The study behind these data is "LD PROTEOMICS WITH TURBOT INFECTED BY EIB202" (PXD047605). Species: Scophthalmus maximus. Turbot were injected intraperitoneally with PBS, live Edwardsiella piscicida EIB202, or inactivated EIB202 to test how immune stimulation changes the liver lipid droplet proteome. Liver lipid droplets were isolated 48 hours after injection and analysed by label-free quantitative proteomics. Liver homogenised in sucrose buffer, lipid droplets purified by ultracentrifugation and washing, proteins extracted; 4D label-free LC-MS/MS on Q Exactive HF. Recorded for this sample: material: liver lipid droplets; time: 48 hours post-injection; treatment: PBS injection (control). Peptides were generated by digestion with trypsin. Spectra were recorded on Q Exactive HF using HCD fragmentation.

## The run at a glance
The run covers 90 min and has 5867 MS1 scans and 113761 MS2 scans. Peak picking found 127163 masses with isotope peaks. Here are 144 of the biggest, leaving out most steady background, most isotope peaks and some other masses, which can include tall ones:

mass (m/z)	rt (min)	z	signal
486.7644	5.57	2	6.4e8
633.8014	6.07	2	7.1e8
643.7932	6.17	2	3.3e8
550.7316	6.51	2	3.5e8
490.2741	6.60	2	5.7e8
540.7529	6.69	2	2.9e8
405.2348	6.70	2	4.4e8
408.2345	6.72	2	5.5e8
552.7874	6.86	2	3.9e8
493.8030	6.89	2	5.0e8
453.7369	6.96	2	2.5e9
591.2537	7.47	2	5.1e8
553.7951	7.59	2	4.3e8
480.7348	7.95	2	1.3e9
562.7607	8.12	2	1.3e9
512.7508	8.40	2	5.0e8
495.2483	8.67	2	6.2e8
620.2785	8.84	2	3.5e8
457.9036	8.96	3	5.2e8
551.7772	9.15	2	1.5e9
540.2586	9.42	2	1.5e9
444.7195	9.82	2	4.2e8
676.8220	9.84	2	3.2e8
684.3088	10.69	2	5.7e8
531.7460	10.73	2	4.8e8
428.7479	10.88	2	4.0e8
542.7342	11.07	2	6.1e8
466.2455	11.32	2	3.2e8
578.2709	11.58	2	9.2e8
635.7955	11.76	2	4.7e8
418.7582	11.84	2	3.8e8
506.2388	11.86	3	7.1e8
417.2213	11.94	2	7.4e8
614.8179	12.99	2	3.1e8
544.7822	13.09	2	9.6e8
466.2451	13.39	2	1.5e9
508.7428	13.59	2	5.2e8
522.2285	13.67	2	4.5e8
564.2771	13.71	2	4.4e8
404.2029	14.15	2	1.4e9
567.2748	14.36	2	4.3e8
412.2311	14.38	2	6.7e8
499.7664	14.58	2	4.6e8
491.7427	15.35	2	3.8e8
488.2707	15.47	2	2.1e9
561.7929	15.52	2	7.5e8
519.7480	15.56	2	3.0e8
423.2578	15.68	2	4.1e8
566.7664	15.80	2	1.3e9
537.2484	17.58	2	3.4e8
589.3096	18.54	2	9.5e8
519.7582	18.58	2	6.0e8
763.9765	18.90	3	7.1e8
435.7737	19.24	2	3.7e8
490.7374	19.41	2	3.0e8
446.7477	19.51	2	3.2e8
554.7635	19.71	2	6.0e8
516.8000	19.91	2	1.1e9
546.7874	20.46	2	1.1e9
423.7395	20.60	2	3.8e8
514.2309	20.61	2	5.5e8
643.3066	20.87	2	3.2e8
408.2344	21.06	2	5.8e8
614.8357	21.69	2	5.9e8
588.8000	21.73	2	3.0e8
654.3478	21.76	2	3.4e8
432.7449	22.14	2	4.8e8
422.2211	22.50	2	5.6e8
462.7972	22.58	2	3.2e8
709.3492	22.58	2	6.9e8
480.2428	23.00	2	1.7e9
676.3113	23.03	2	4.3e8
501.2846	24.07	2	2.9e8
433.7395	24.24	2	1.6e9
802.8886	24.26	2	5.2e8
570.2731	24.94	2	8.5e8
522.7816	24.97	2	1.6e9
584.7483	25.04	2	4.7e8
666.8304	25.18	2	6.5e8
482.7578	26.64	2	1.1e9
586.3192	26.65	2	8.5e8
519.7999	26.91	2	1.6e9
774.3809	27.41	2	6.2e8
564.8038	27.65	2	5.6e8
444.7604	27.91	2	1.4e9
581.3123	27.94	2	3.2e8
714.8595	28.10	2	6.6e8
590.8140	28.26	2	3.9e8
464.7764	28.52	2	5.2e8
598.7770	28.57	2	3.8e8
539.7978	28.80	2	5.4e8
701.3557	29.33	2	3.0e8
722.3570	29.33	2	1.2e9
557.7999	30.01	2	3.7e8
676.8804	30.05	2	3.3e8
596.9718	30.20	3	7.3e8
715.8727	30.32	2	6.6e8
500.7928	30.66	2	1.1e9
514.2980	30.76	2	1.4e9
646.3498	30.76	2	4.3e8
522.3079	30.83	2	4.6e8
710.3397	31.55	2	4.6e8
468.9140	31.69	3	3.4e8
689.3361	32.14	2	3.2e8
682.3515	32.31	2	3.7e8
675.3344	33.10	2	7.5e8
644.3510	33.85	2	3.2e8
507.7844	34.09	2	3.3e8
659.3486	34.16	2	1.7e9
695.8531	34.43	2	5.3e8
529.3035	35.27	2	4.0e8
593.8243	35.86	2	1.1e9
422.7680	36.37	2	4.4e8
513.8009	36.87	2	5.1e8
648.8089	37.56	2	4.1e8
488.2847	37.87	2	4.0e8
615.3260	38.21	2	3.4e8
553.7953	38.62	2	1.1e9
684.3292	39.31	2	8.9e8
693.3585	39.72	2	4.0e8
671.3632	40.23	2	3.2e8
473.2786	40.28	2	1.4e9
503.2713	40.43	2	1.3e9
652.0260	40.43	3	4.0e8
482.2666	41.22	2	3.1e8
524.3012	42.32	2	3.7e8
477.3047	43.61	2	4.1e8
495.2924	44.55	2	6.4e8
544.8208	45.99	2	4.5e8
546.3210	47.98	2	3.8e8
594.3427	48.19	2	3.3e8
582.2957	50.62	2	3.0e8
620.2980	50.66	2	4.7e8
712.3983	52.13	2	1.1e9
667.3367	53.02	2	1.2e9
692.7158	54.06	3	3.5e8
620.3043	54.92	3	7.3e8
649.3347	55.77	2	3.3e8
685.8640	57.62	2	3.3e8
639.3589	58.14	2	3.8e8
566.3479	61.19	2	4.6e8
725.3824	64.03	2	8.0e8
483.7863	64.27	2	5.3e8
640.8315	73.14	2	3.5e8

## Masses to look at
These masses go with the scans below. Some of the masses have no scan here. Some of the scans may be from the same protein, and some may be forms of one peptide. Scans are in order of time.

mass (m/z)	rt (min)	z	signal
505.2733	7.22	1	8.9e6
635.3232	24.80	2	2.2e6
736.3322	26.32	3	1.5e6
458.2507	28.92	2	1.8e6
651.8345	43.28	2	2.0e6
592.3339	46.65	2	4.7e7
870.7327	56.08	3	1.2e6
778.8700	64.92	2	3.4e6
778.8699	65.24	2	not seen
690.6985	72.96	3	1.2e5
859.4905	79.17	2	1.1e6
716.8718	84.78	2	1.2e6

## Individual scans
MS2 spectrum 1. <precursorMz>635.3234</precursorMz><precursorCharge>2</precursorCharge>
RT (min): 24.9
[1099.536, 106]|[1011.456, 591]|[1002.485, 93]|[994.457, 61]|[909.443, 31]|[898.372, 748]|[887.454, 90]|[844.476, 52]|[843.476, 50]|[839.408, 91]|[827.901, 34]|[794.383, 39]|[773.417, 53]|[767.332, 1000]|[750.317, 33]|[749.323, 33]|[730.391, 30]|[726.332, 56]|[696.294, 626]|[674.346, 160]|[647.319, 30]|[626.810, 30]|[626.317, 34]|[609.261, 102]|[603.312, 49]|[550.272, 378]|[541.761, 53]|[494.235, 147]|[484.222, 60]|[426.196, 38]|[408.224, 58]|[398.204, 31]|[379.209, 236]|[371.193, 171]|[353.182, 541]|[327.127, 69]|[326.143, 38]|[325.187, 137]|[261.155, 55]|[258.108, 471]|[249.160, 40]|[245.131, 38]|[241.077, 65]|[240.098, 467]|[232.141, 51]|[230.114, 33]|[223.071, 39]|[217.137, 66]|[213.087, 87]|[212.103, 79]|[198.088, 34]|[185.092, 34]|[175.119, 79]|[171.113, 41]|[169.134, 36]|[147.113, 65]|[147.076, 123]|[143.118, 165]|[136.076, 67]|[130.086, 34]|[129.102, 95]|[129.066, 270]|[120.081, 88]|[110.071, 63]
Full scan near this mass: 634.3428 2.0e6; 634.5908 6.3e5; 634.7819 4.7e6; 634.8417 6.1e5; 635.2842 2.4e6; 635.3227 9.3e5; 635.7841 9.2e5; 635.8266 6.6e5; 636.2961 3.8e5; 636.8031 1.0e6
Explained peaks: 147.113 = y1 +K, 261.155 = y2 +N, 603.312 = y5 +DNL, 674.346 = y6 +A, 773.417 = y7 +V, 887.454 = y8 +N, 1002.485 = y9 +D, 1099.536 = y10 +P, 550.272 = y10^2, 171.113 = b2 +GL, 129.102 = y1-H2O, 130.086 = y1-NH3, 541.761 = y10-NH3^2, 143.118 = a2, 626.317 = prec-H2O^2, 626.810 = prec-NH3^2
Potential peptides:
1. GLPDNVADNLNK, probability 0.99

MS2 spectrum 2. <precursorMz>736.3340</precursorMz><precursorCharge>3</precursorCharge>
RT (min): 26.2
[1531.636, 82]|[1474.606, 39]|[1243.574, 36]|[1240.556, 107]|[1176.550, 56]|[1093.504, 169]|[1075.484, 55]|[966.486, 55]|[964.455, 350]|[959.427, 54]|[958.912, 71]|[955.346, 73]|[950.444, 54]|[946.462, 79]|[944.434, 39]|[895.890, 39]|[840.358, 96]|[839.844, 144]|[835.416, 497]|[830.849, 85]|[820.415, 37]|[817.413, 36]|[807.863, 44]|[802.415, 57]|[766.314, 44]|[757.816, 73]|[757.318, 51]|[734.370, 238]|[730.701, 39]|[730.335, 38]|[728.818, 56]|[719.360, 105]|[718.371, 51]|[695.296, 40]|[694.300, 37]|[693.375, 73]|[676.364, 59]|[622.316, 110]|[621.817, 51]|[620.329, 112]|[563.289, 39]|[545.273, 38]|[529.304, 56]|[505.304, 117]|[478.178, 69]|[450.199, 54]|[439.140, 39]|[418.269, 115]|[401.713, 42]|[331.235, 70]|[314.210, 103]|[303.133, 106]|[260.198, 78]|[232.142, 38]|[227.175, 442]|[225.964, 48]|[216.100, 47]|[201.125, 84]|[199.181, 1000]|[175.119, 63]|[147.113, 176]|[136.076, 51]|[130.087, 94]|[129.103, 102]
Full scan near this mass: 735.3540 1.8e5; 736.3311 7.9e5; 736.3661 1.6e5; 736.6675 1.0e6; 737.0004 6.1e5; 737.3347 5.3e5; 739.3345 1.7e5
Explained peaks: 147.113 = y1 +K, 260.198 = y2 +I, 331.235 = y3 +A, 418.269 = y4 +S, 505.304 = y5 +S, 620.329 = y6 +D, 734.370 = y7 +N, 835.416 = y8 +T, 964.455 = y9 +E, 1093.504 = y10 +E, 1240.556 = y11 +M[+15.9949], 694.300 = y12^2 +M[+15.9949], 1474.606 = y13 +S, 1531.636 = y14 +G, 766.314 = y14^2, 839.844 = y15^2 +F, 227.175 = b2 +LI, 314.210 = b3 +S, 529.304 = b5 +SQ, 676.364 = b6 +F, 820.415 = b8 +GS, 129.103 = y1-H2O, 130.087 = y1-NH3, 201.125 = y4-NH3^2, 817.413 = y8-H2O, 946.462 = y9-H2O, 1075.484 = y10-H2O, 757.318 = y14-H2O^2, 757.816 = y14-NH3^2, 830.849 = y15-H2O^2, 802.415 = b8-H2O, 950.444 = b9-NH3, 199.181 = a2, 730.335 = prec-H2O^3, 216.100 = internal SQ, 303.133 = internal SSQ, 450.199 = internal SSQF
Potential peptides:
1. LISSQFGSM[+15.9949]M[+15.9949]EETNDSSAIK, probability 0.99

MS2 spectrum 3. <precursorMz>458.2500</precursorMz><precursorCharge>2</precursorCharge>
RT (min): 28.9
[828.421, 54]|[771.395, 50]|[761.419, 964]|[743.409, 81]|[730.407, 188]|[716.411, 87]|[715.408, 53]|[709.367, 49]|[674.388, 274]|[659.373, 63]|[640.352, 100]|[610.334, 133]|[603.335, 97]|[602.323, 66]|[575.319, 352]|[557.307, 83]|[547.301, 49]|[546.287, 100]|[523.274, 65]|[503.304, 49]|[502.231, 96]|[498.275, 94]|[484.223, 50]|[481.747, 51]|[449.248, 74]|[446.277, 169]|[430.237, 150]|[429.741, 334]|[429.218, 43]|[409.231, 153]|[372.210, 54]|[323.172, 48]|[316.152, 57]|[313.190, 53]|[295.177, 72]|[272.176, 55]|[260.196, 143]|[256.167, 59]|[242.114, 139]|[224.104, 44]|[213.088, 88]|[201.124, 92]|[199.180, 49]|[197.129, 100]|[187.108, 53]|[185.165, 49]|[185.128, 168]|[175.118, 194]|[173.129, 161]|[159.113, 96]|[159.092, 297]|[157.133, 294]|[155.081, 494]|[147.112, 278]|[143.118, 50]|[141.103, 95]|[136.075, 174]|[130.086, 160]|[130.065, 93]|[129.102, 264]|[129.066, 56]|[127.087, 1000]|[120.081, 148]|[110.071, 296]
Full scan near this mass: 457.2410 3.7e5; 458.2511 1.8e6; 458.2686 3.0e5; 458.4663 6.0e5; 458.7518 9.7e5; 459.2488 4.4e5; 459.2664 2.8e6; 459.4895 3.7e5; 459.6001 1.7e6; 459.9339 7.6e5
Explained peaks: 147.112 = y1 +K, 260.196 = y2 +I, 446.277 = y3 +W, 575.319 = y4 +E, 674.388 = y5 +V, 761.419 = y6 +S, 429.741 = y7^2 +P, 155.081 = b2 +GP, 242.114 = b3 +S, 129.102 = y1-H2O, 130.086 = y1-NH3, 557.307 = y4-H2O, 743.409 = y6-H2O, 372.210 = y6-H2O^2, 224.104 = b3-H2O, 323.172 = b4-H2O, 127.087 = a2, 449.248 = prec-H2O^2, 159.113 = internal SV-CO, 187.108 = internal SV, 316.152 = internal SVE, 502.231 = internal SVEW, 159.092 = immonium W
Potential peptides:
1. GPSVEWIK, probability 0.99

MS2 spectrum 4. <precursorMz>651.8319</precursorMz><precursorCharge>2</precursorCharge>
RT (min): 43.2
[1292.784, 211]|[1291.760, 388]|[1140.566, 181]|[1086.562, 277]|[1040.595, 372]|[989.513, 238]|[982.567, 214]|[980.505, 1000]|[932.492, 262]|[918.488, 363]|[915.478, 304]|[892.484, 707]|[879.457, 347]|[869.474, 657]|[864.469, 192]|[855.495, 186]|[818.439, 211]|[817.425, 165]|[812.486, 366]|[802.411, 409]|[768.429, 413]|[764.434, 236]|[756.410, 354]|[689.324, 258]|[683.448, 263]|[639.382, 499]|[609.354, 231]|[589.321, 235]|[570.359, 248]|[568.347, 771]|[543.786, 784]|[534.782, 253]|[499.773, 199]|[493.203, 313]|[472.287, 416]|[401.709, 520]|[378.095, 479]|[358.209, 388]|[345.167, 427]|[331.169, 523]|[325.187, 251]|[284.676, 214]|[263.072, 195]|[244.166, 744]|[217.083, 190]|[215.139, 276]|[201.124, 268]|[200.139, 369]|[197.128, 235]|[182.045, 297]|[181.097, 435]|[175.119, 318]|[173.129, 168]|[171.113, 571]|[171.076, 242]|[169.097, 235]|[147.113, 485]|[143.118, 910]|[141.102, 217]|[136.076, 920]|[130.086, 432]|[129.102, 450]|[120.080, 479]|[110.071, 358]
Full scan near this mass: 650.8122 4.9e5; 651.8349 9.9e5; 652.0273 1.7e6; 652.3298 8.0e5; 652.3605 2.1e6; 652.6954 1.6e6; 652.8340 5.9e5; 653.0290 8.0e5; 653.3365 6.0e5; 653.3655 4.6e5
Explained peaks: 147.113 = y1 +K, 244.166 = y2 +P, 358.209 = y3 +N, 570.359 = y5 +IV, 683.448 = y6 +I, 812.486 = y7 +E, 1040.595 = y9 +DL, 263.072 = b2 +DM[+15.9949], 378.095 = b3 +D, 129.102 = y1-H2O, 130.086 = y1-NH3
Potential peptides:
1. DM[+15.9949]DLEIIVNPK, probability 0.99
Probable co-eluting peptide: VAPEEHPVLLTEAPLNPK, charge 3, m/z 652.03; its peaks: 171.113 = b2, 568.347 = y5, 639.382 = y6, 768.429 = y7, 869.474 = y8, 1291.760 = y12

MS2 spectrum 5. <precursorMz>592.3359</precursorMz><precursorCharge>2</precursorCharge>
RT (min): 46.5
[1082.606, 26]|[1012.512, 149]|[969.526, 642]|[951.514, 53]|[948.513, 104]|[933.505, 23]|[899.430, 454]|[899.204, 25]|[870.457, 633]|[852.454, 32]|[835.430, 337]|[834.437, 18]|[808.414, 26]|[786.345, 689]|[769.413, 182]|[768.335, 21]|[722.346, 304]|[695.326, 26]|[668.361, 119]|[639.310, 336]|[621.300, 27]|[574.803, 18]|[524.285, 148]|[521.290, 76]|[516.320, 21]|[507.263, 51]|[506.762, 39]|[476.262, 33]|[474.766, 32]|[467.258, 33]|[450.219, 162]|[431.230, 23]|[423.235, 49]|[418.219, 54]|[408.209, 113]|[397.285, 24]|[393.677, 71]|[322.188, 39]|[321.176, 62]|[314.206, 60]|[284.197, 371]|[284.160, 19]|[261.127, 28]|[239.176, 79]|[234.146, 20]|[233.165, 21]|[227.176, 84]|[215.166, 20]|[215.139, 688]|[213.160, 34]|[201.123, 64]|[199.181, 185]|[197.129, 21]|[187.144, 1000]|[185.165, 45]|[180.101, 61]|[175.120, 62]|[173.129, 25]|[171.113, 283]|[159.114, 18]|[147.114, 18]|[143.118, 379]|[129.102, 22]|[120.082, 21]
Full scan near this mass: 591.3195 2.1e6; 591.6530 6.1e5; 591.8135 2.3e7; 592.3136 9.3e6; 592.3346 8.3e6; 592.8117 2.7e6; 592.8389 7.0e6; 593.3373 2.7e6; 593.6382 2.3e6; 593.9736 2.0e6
Explained peaks: 147.114 = y1 +K, 234.146 = y2 +S, 321.176 = y3 +S, 408.209 = y4 +S, 521.290 = y5 +L, 668.361 = y6 +F, 769.413 = y7 +T, 870.457 = y8 +T, 969.526 = y9 +V, 1082.606 = y10 +L, 215.139 = b2 +TL, 314.206 = b3 +V, 129.102 = y1-H2O, 852.454 = y8-H2O, 951.514 = y9-H2O, 476.262 = y9-H2O^2, 197.129 = b2-H2O, 187.144 = a2, 173.129 = internal VT-CO, 185.165 = internal LV-CO, 201.123 = internal VT, 213.160 = internal LV, 120.082 = immonium F
Potential peptides:
1. TLVTTFLSSSK, probability 0.90
Probable co-eluting peptide: GLLLM[+15.9949]DTTFR, charge 2, m/z 591.81; its peaks: 171.113 = b2, 175.120 = y1, 284.197 = b3, 322.188 = y2, 423.235 = y3, 524.285 = y4, 639.310 = y5, 786.345 = y6, 899.430 = y7, 1012.512 = y8

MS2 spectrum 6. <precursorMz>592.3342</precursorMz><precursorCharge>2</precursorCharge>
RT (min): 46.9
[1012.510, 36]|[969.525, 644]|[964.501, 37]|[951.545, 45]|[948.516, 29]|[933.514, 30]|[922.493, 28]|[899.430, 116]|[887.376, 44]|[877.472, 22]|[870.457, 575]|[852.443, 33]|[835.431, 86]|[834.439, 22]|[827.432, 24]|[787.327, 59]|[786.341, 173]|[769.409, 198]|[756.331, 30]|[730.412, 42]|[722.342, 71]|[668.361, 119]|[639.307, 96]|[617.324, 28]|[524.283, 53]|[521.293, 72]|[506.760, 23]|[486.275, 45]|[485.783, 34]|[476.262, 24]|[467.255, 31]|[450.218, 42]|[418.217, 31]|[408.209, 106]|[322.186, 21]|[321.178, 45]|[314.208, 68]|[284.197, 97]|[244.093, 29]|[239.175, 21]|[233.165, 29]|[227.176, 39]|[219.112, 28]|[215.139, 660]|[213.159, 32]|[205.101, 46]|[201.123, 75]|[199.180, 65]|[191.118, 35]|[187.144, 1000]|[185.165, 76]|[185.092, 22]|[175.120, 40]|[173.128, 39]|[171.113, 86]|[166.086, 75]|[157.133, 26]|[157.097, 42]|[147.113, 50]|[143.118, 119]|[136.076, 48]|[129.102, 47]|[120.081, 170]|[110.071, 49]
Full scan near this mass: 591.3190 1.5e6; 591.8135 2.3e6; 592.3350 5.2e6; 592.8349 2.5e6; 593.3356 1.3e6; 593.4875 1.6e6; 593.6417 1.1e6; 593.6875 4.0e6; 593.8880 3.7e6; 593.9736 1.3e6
The same precursor as scan 5 and at about the same time. The peaks in common include that scan's y1, y3, y4, y5, y6, y7, y8 and y9.
Explained peaks: 147.113 = y1 +K, 321.178 = y3 +SS, 408.209 = y4 +S, 521.293 = y5 +L, 668.361 = y6 +F, 769.409 = y7 +T, 870.457 = y8 +T, 969.525 = y9 +V, 215.139 = b2 +TL, 314.208 = b3 +V, 129.102 = y1-H2O, 852.443 = y8-H2O, 476.262 = y9-H2O^2, 187.144 = a2, 173.128 = internal VT-CO, 185.165 = internal LV-CO, 201.123 = internal VT, 213.159 = internal LV, 120.081 = immonium F
Potential peptides:
1. TLVTTFLSSSK, probability 0.99
Probable co-eluting peptide: GLLLM[+15.9949]DTTFR, charge 2, m/z 591.81; its peaks: 171.113 = b2, 175.120 = y1, 284.197 = b3, 322.186 = y2, 524.283 = y4, 639.307 = y5, 786.341 = y6, 899.430 = y7, 1012.510 = y8

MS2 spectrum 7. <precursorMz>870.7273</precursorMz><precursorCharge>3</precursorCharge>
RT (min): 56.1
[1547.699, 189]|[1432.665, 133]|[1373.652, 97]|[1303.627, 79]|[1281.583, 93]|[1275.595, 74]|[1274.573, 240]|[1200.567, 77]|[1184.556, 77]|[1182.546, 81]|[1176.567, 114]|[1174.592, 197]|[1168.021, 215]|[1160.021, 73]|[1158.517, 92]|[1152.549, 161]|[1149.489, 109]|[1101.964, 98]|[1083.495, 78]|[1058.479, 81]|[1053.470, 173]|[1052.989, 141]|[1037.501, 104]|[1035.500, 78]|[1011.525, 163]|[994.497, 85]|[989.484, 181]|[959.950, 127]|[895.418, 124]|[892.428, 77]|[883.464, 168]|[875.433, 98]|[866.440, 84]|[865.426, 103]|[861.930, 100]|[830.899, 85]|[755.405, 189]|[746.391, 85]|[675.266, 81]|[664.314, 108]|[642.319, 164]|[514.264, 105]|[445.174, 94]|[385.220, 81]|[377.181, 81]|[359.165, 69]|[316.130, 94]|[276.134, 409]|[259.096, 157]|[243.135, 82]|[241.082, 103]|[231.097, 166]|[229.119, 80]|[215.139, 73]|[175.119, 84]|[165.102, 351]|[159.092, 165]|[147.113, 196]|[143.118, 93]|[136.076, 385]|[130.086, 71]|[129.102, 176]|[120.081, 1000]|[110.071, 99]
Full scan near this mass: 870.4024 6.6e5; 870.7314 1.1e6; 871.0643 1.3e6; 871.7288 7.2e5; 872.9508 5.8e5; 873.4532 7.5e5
Explained peaks: 147.113 = y1 +K, 385.220 = y3 +TH, 514.264 = y4 +E, 642.319 = y5 +Q, 755.405 = y6 +L, 883.464 = y7 +Q, 1011.525 = y8 +Q, 1174.592 = y9 +Y, 1303.627 = y10 +E, 1432.665 = y11 +E, 1547.699 = y12 +D, 830.899 = y13^2 +I, 895.418 = y14^2 +E, 959.950 = y15^2 +E, 1052.989 = y16^2 +W, 1168.021 = y18^2 +TE, 276.134 = b2 +FQ, 377.181 = b3 +T, 129.102 = y1-H2O, 130.086 = y1-NH3, 866.440 = y7-NH3, 994.497 = y8-NH3, 215.139 = internal EI-CO, 229.119 = internal ID, 231.097 = internal TE, 243.135 = internal EI, 316.130 = internal EW, 445.174 = internal EWE, 110.071 = immonium H, 120.081 = immonium F, 136.076 = immonium Y, 159.092 = immonium W
Potential peptides:
1. FQTEWEEIDEEYQQLQETHK, probability 0.99
Probable co-eluting peptide: EELEELKDDVQEYNEDLEEIK, charge 3, m/z 870.40; its peaks: 746.391 = y6, 875.433 = y7, 989.484 = y8, 1152.549 = y9, 1200.567 = b10, 1281.583 = y10

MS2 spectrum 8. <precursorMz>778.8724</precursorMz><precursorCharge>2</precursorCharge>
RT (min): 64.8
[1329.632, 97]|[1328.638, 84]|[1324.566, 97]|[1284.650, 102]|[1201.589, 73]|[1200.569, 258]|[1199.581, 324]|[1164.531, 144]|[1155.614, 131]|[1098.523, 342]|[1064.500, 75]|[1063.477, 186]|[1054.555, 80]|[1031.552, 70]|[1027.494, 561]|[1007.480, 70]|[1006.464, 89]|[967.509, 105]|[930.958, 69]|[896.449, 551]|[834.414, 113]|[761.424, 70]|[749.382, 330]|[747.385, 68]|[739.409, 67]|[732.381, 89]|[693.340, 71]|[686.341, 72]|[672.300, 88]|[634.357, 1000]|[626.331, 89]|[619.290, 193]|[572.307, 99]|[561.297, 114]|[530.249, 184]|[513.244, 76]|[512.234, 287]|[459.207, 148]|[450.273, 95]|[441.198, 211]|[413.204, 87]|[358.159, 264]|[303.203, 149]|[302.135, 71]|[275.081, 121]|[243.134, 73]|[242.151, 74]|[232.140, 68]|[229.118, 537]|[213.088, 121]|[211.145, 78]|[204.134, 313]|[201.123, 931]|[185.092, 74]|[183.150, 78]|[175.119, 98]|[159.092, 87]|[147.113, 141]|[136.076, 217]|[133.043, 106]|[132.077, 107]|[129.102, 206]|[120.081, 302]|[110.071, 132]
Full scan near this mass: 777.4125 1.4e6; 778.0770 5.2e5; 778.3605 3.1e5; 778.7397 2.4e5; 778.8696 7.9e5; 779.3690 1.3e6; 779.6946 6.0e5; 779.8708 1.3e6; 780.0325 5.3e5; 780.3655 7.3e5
Explained peaks: 147.113 = y1 +K, 204.134 = y2 +G, 303.203 = y3 +V, 450.273 = y4 +F, 634.357 = y6 +PS, 749.382 = y7 +D, 896.449 = y8 +F, 1027.494 = y9 +M, 1098.523 = y10 +A, 1199.581 = y11 +T, 1328.638 = y12 +E, 229.118 = b2 +DL, 358.159 = b3 +E, 459.207 = b4 +T, 530.249 = b5 +A, 129.102 = y1-H2O, 441.198 = b4-H2O, 512.234 = b5-H2O, 201.123 = a2, 185.092 = internal PS, 213.088 = internal DP, 243.134 = internal LE, 302.135 = internal ETA, 120.081 = immonium F, 1329.632 = y12 iso1
Potential peptides:
1. DLETAMFDPSFVGK, probability 0.99
Probable co-eluting peptide: SDPLC[+57.0215]VLQVC[+57.0215]TGGDSWTEVGR, charge 3, m/z 779.37; its peaks: 175.119 = y1, 232.140 = y2, 413.204 = b4, 561.297 = y5, 672.300 = b6, 834.414 = y7, 1006.464 = y9, 1063.477 = y10, 1164.531 = y11, 1324.566 = y12

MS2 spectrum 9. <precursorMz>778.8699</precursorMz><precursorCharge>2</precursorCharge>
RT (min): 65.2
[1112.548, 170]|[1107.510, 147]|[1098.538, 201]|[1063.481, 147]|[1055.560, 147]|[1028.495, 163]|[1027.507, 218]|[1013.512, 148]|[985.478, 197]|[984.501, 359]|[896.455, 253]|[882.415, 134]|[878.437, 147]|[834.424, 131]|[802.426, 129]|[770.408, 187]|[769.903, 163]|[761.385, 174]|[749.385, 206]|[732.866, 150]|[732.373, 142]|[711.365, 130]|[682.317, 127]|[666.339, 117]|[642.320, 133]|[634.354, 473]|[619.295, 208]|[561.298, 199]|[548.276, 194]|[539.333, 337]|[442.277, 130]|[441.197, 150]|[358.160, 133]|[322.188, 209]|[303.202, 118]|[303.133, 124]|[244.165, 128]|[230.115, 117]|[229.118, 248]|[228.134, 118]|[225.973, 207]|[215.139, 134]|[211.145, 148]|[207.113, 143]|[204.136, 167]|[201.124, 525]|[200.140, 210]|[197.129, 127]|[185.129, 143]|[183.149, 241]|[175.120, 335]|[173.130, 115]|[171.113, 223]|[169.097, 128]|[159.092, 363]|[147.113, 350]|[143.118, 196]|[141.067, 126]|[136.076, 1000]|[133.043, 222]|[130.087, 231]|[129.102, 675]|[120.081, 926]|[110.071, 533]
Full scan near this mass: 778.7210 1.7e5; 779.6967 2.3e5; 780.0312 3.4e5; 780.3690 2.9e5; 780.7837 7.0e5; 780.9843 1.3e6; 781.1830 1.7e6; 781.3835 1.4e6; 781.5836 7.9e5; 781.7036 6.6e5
The same precursor as scan 8 and at about the same time. Shared peaks include that scan's y1, y2, y3, y6, y7, y8, y9 and y10.
Explained peaks: 147.113 = y1 +K, 204.136 = y2 +G, 303.202 = y3 +V, 634.354 = y6 +PSF, 749.385 = y7 +D, 896.455 = y8 +F, 1027.507 = y9 +M, 1098.538 = y10 +A, 229.118 = b2 +DL, 358.160 = b3 +E, 129.102 = y1-H2O, 130.087 = y1-NH3, 878.437 = y8-H2O, 441.197 = b4-H2O, 201.124 = a2, 120.081 = immonium F
Potential peptides:
1. DLETAMFDPSFVGK, probability 0.99

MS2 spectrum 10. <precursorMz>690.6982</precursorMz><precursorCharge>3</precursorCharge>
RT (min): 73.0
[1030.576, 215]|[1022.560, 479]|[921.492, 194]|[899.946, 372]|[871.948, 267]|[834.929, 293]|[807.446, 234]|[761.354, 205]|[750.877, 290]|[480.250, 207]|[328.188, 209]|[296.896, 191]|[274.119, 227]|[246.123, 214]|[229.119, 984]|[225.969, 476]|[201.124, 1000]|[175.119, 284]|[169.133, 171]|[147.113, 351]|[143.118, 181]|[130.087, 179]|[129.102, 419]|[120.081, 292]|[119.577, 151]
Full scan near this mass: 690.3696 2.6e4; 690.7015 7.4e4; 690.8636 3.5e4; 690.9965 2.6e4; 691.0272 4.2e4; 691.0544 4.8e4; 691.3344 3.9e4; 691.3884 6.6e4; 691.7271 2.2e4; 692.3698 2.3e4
Explained peaks: 147.113 = y1 +K, 1022.560 = y9, 750.877 = y13^2, 807.446 = y14^2 +L, 871.948 = y15^2 +E, 921.492 = y16^2 +V, 229.119 = b2 +DL, 328.188 = b3 +V, 129.102 = y1-H2O, 130.087 = y1-NH3, 201.124 = a2
Potential peptides:
1. DLVELSDLYPHDISNVLK, probability 0.90

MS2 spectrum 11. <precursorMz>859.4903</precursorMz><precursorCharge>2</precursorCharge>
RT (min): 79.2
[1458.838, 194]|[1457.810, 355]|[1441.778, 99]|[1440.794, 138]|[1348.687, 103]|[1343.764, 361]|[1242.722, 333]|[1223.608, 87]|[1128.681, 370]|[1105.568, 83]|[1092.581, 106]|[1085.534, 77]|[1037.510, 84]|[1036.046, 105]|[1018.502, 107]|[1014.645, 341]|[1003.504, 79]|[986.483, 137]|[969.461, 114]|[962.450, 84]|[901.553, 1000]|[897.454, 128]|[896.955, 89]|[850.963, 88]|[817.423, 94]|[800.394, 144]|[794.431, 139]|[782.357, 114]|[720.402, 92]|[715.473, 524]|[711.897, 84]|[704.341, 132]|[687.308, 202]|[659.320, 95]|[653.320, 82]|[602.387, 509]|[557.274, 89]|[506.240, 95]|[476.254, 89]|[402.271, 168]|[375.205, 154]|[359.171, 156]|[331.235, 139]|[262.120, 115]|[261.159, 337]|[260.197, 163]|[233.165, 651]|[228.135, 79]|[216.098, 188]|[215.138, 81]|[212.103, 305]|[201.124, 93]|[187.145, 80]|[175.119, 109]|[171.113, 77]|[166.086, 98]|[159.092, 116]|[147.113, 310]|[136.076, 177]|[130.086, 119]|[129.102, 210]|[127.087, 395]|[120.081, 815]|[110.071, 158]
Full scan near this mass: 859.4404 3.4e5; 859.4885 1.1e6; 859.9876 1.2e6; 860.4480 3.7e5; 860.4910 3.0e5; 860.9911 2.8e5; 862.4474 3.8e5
Explained peaks: 147.113 = y1 +K, 260.197 = y2 +I, 331.235 = y3 +A, 402.271 = y4 +A, 602.387 = y6 +SL, 715.473 = y7 +I, 901.553 = y8 +W, 1014.645 = y9 +L, 1128.681 = y10 +N, 1242.722 = y11 +N, 1343.764 = y12 +T, 1457.810 = y13 +N, 261.159 = b2 +IF, 375.205 = b3 +N, 476.254 = b4 +T, 704.341 = b6 +NN, 817.423 = b7 +L, 1003.504 = b8 +W, 129.102 = y1-H2O, 130.086 = y1-NH3, 1440.794 = y13-NH3, 720.402 = y13-H2O^2, 794.431 = y14-NH3^2, 687.308 = b6-NH3, 800.394 = b7-NH3, 986.483 = b8-NH3, 233.165 = a2, 850.963 = prec-NH3^2, 201.124 = internal IS, 216.098 = internal NT, 228.135 = internal NL, 262.120 = internal FN, 120.081 = immonium F, 159.092 = immonium W
Potential peptides:
1. IFNTNNLWISLAAIK, probability 0.99

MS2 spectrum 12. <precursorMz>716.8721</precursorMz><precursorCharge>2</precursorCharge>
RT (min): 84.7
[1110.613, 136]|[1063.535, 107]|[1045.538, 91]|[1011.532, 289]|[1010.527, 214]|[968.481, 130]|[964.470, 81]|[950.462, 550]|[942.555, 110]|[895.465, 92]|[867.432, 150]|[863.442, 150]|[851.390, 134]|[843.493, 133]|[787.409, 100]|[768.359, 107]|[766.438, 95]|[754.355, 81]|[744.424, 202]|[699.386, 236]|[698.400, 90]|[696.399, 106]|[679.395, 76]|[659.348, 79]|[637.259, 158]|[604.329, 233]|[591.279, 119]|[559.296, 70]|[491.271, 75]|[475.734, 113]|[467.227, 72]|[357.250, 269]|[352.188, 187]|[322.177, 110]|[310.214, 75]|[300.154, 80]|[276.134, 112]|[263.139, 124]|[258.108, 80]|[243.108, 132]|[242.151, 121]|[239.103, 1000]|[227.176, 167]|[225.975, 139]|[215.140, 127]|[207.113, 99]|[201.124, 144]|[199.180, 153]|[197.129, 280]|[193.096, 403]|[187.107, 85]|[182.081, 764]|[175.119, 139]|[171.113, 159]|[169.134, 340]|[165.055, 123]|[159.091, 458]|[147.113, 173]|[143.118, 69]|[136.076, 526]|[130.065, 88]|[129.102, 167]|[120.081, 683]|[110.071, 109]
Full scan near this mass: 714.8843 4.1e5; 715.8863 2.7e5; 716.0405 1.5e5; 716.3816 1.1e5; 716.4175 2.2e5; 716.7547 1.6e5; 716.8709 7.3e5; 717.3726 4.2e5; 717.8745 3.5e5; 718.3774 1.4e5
Explained peaks: 182.081 = y1 +Y, 239.103 = y2 +G, 352.188 = y3 +I, 679.395 = y6 +LTL, 187.107 = b2 +VS, 591.279 = b5 +FQE, 754.355 = b6 +Y, 867.432 = b7 +L, 968.481 = b8 +T, 950.462 = b8-H2O, 1063.535 = b9-H2O, 120.081 = immonium F, 136.076 = immonium Y
Potential peptides:
1. VSFQEYLTLIGY, probability 0.99

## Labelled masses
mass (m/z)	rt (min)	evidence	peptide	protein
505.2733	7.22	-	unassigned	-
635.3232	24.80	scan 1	GLPDNVADNLNK	UGP2
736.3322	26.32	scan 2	LISSQFGSM[+15.9949]M[+15.9949]EETNDSSAIK	si:ch211-105c13.3
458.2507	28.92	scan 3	GPSVEWIK	UGP2
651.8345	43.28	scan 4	DM[+15.9949]DLEIIVNPK	UGP2
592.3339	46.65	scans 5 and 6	TLVTTFLSSSK	si:ch211-105c13.3
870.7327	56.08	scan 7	FQTEWEEIDEEYQQLQETHK	Putative transmembrane protein 120B-like isoform 3 (A0A2U9CHL9)
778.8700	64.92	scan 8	DLETAMFDPSFVGK	EF-hand calcium-binding domain-containing protein 7 (A0A6A4T6E9)
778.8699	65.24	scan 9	DLETAMFDPSFVGK	EF-hand calcium-binding domain-containing protein 7 (A0A6A4T6E9)
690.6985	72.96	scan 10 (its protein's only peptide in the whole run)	DLVELSDLYPHDISNVLK	arhgap29a (rests on one peptide)
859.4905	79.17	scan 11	IFNTNNLWISLAAIK	UGP2
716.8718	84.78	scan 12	VSFQEYLTLIGY	si:ch211-105c13.3

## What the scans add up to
- Scans 1, 3, 4 and 11: 4 peptides of UTP--glucose-1-phosphate uridylyltransferase (UGP2, A0A8D3BNT1). These scans cover residues 74-81, 100-111, 330-344 and 351-361 of its 512 residues.
- Scans 2, 5, 6 and 12: 3 peptides of EF-hand domain-containing protein (si:ch211-105c13.3, A0A8D3E4V3). These scans cover residues 7-17, 30-49 and 63-74 of its 91 residues.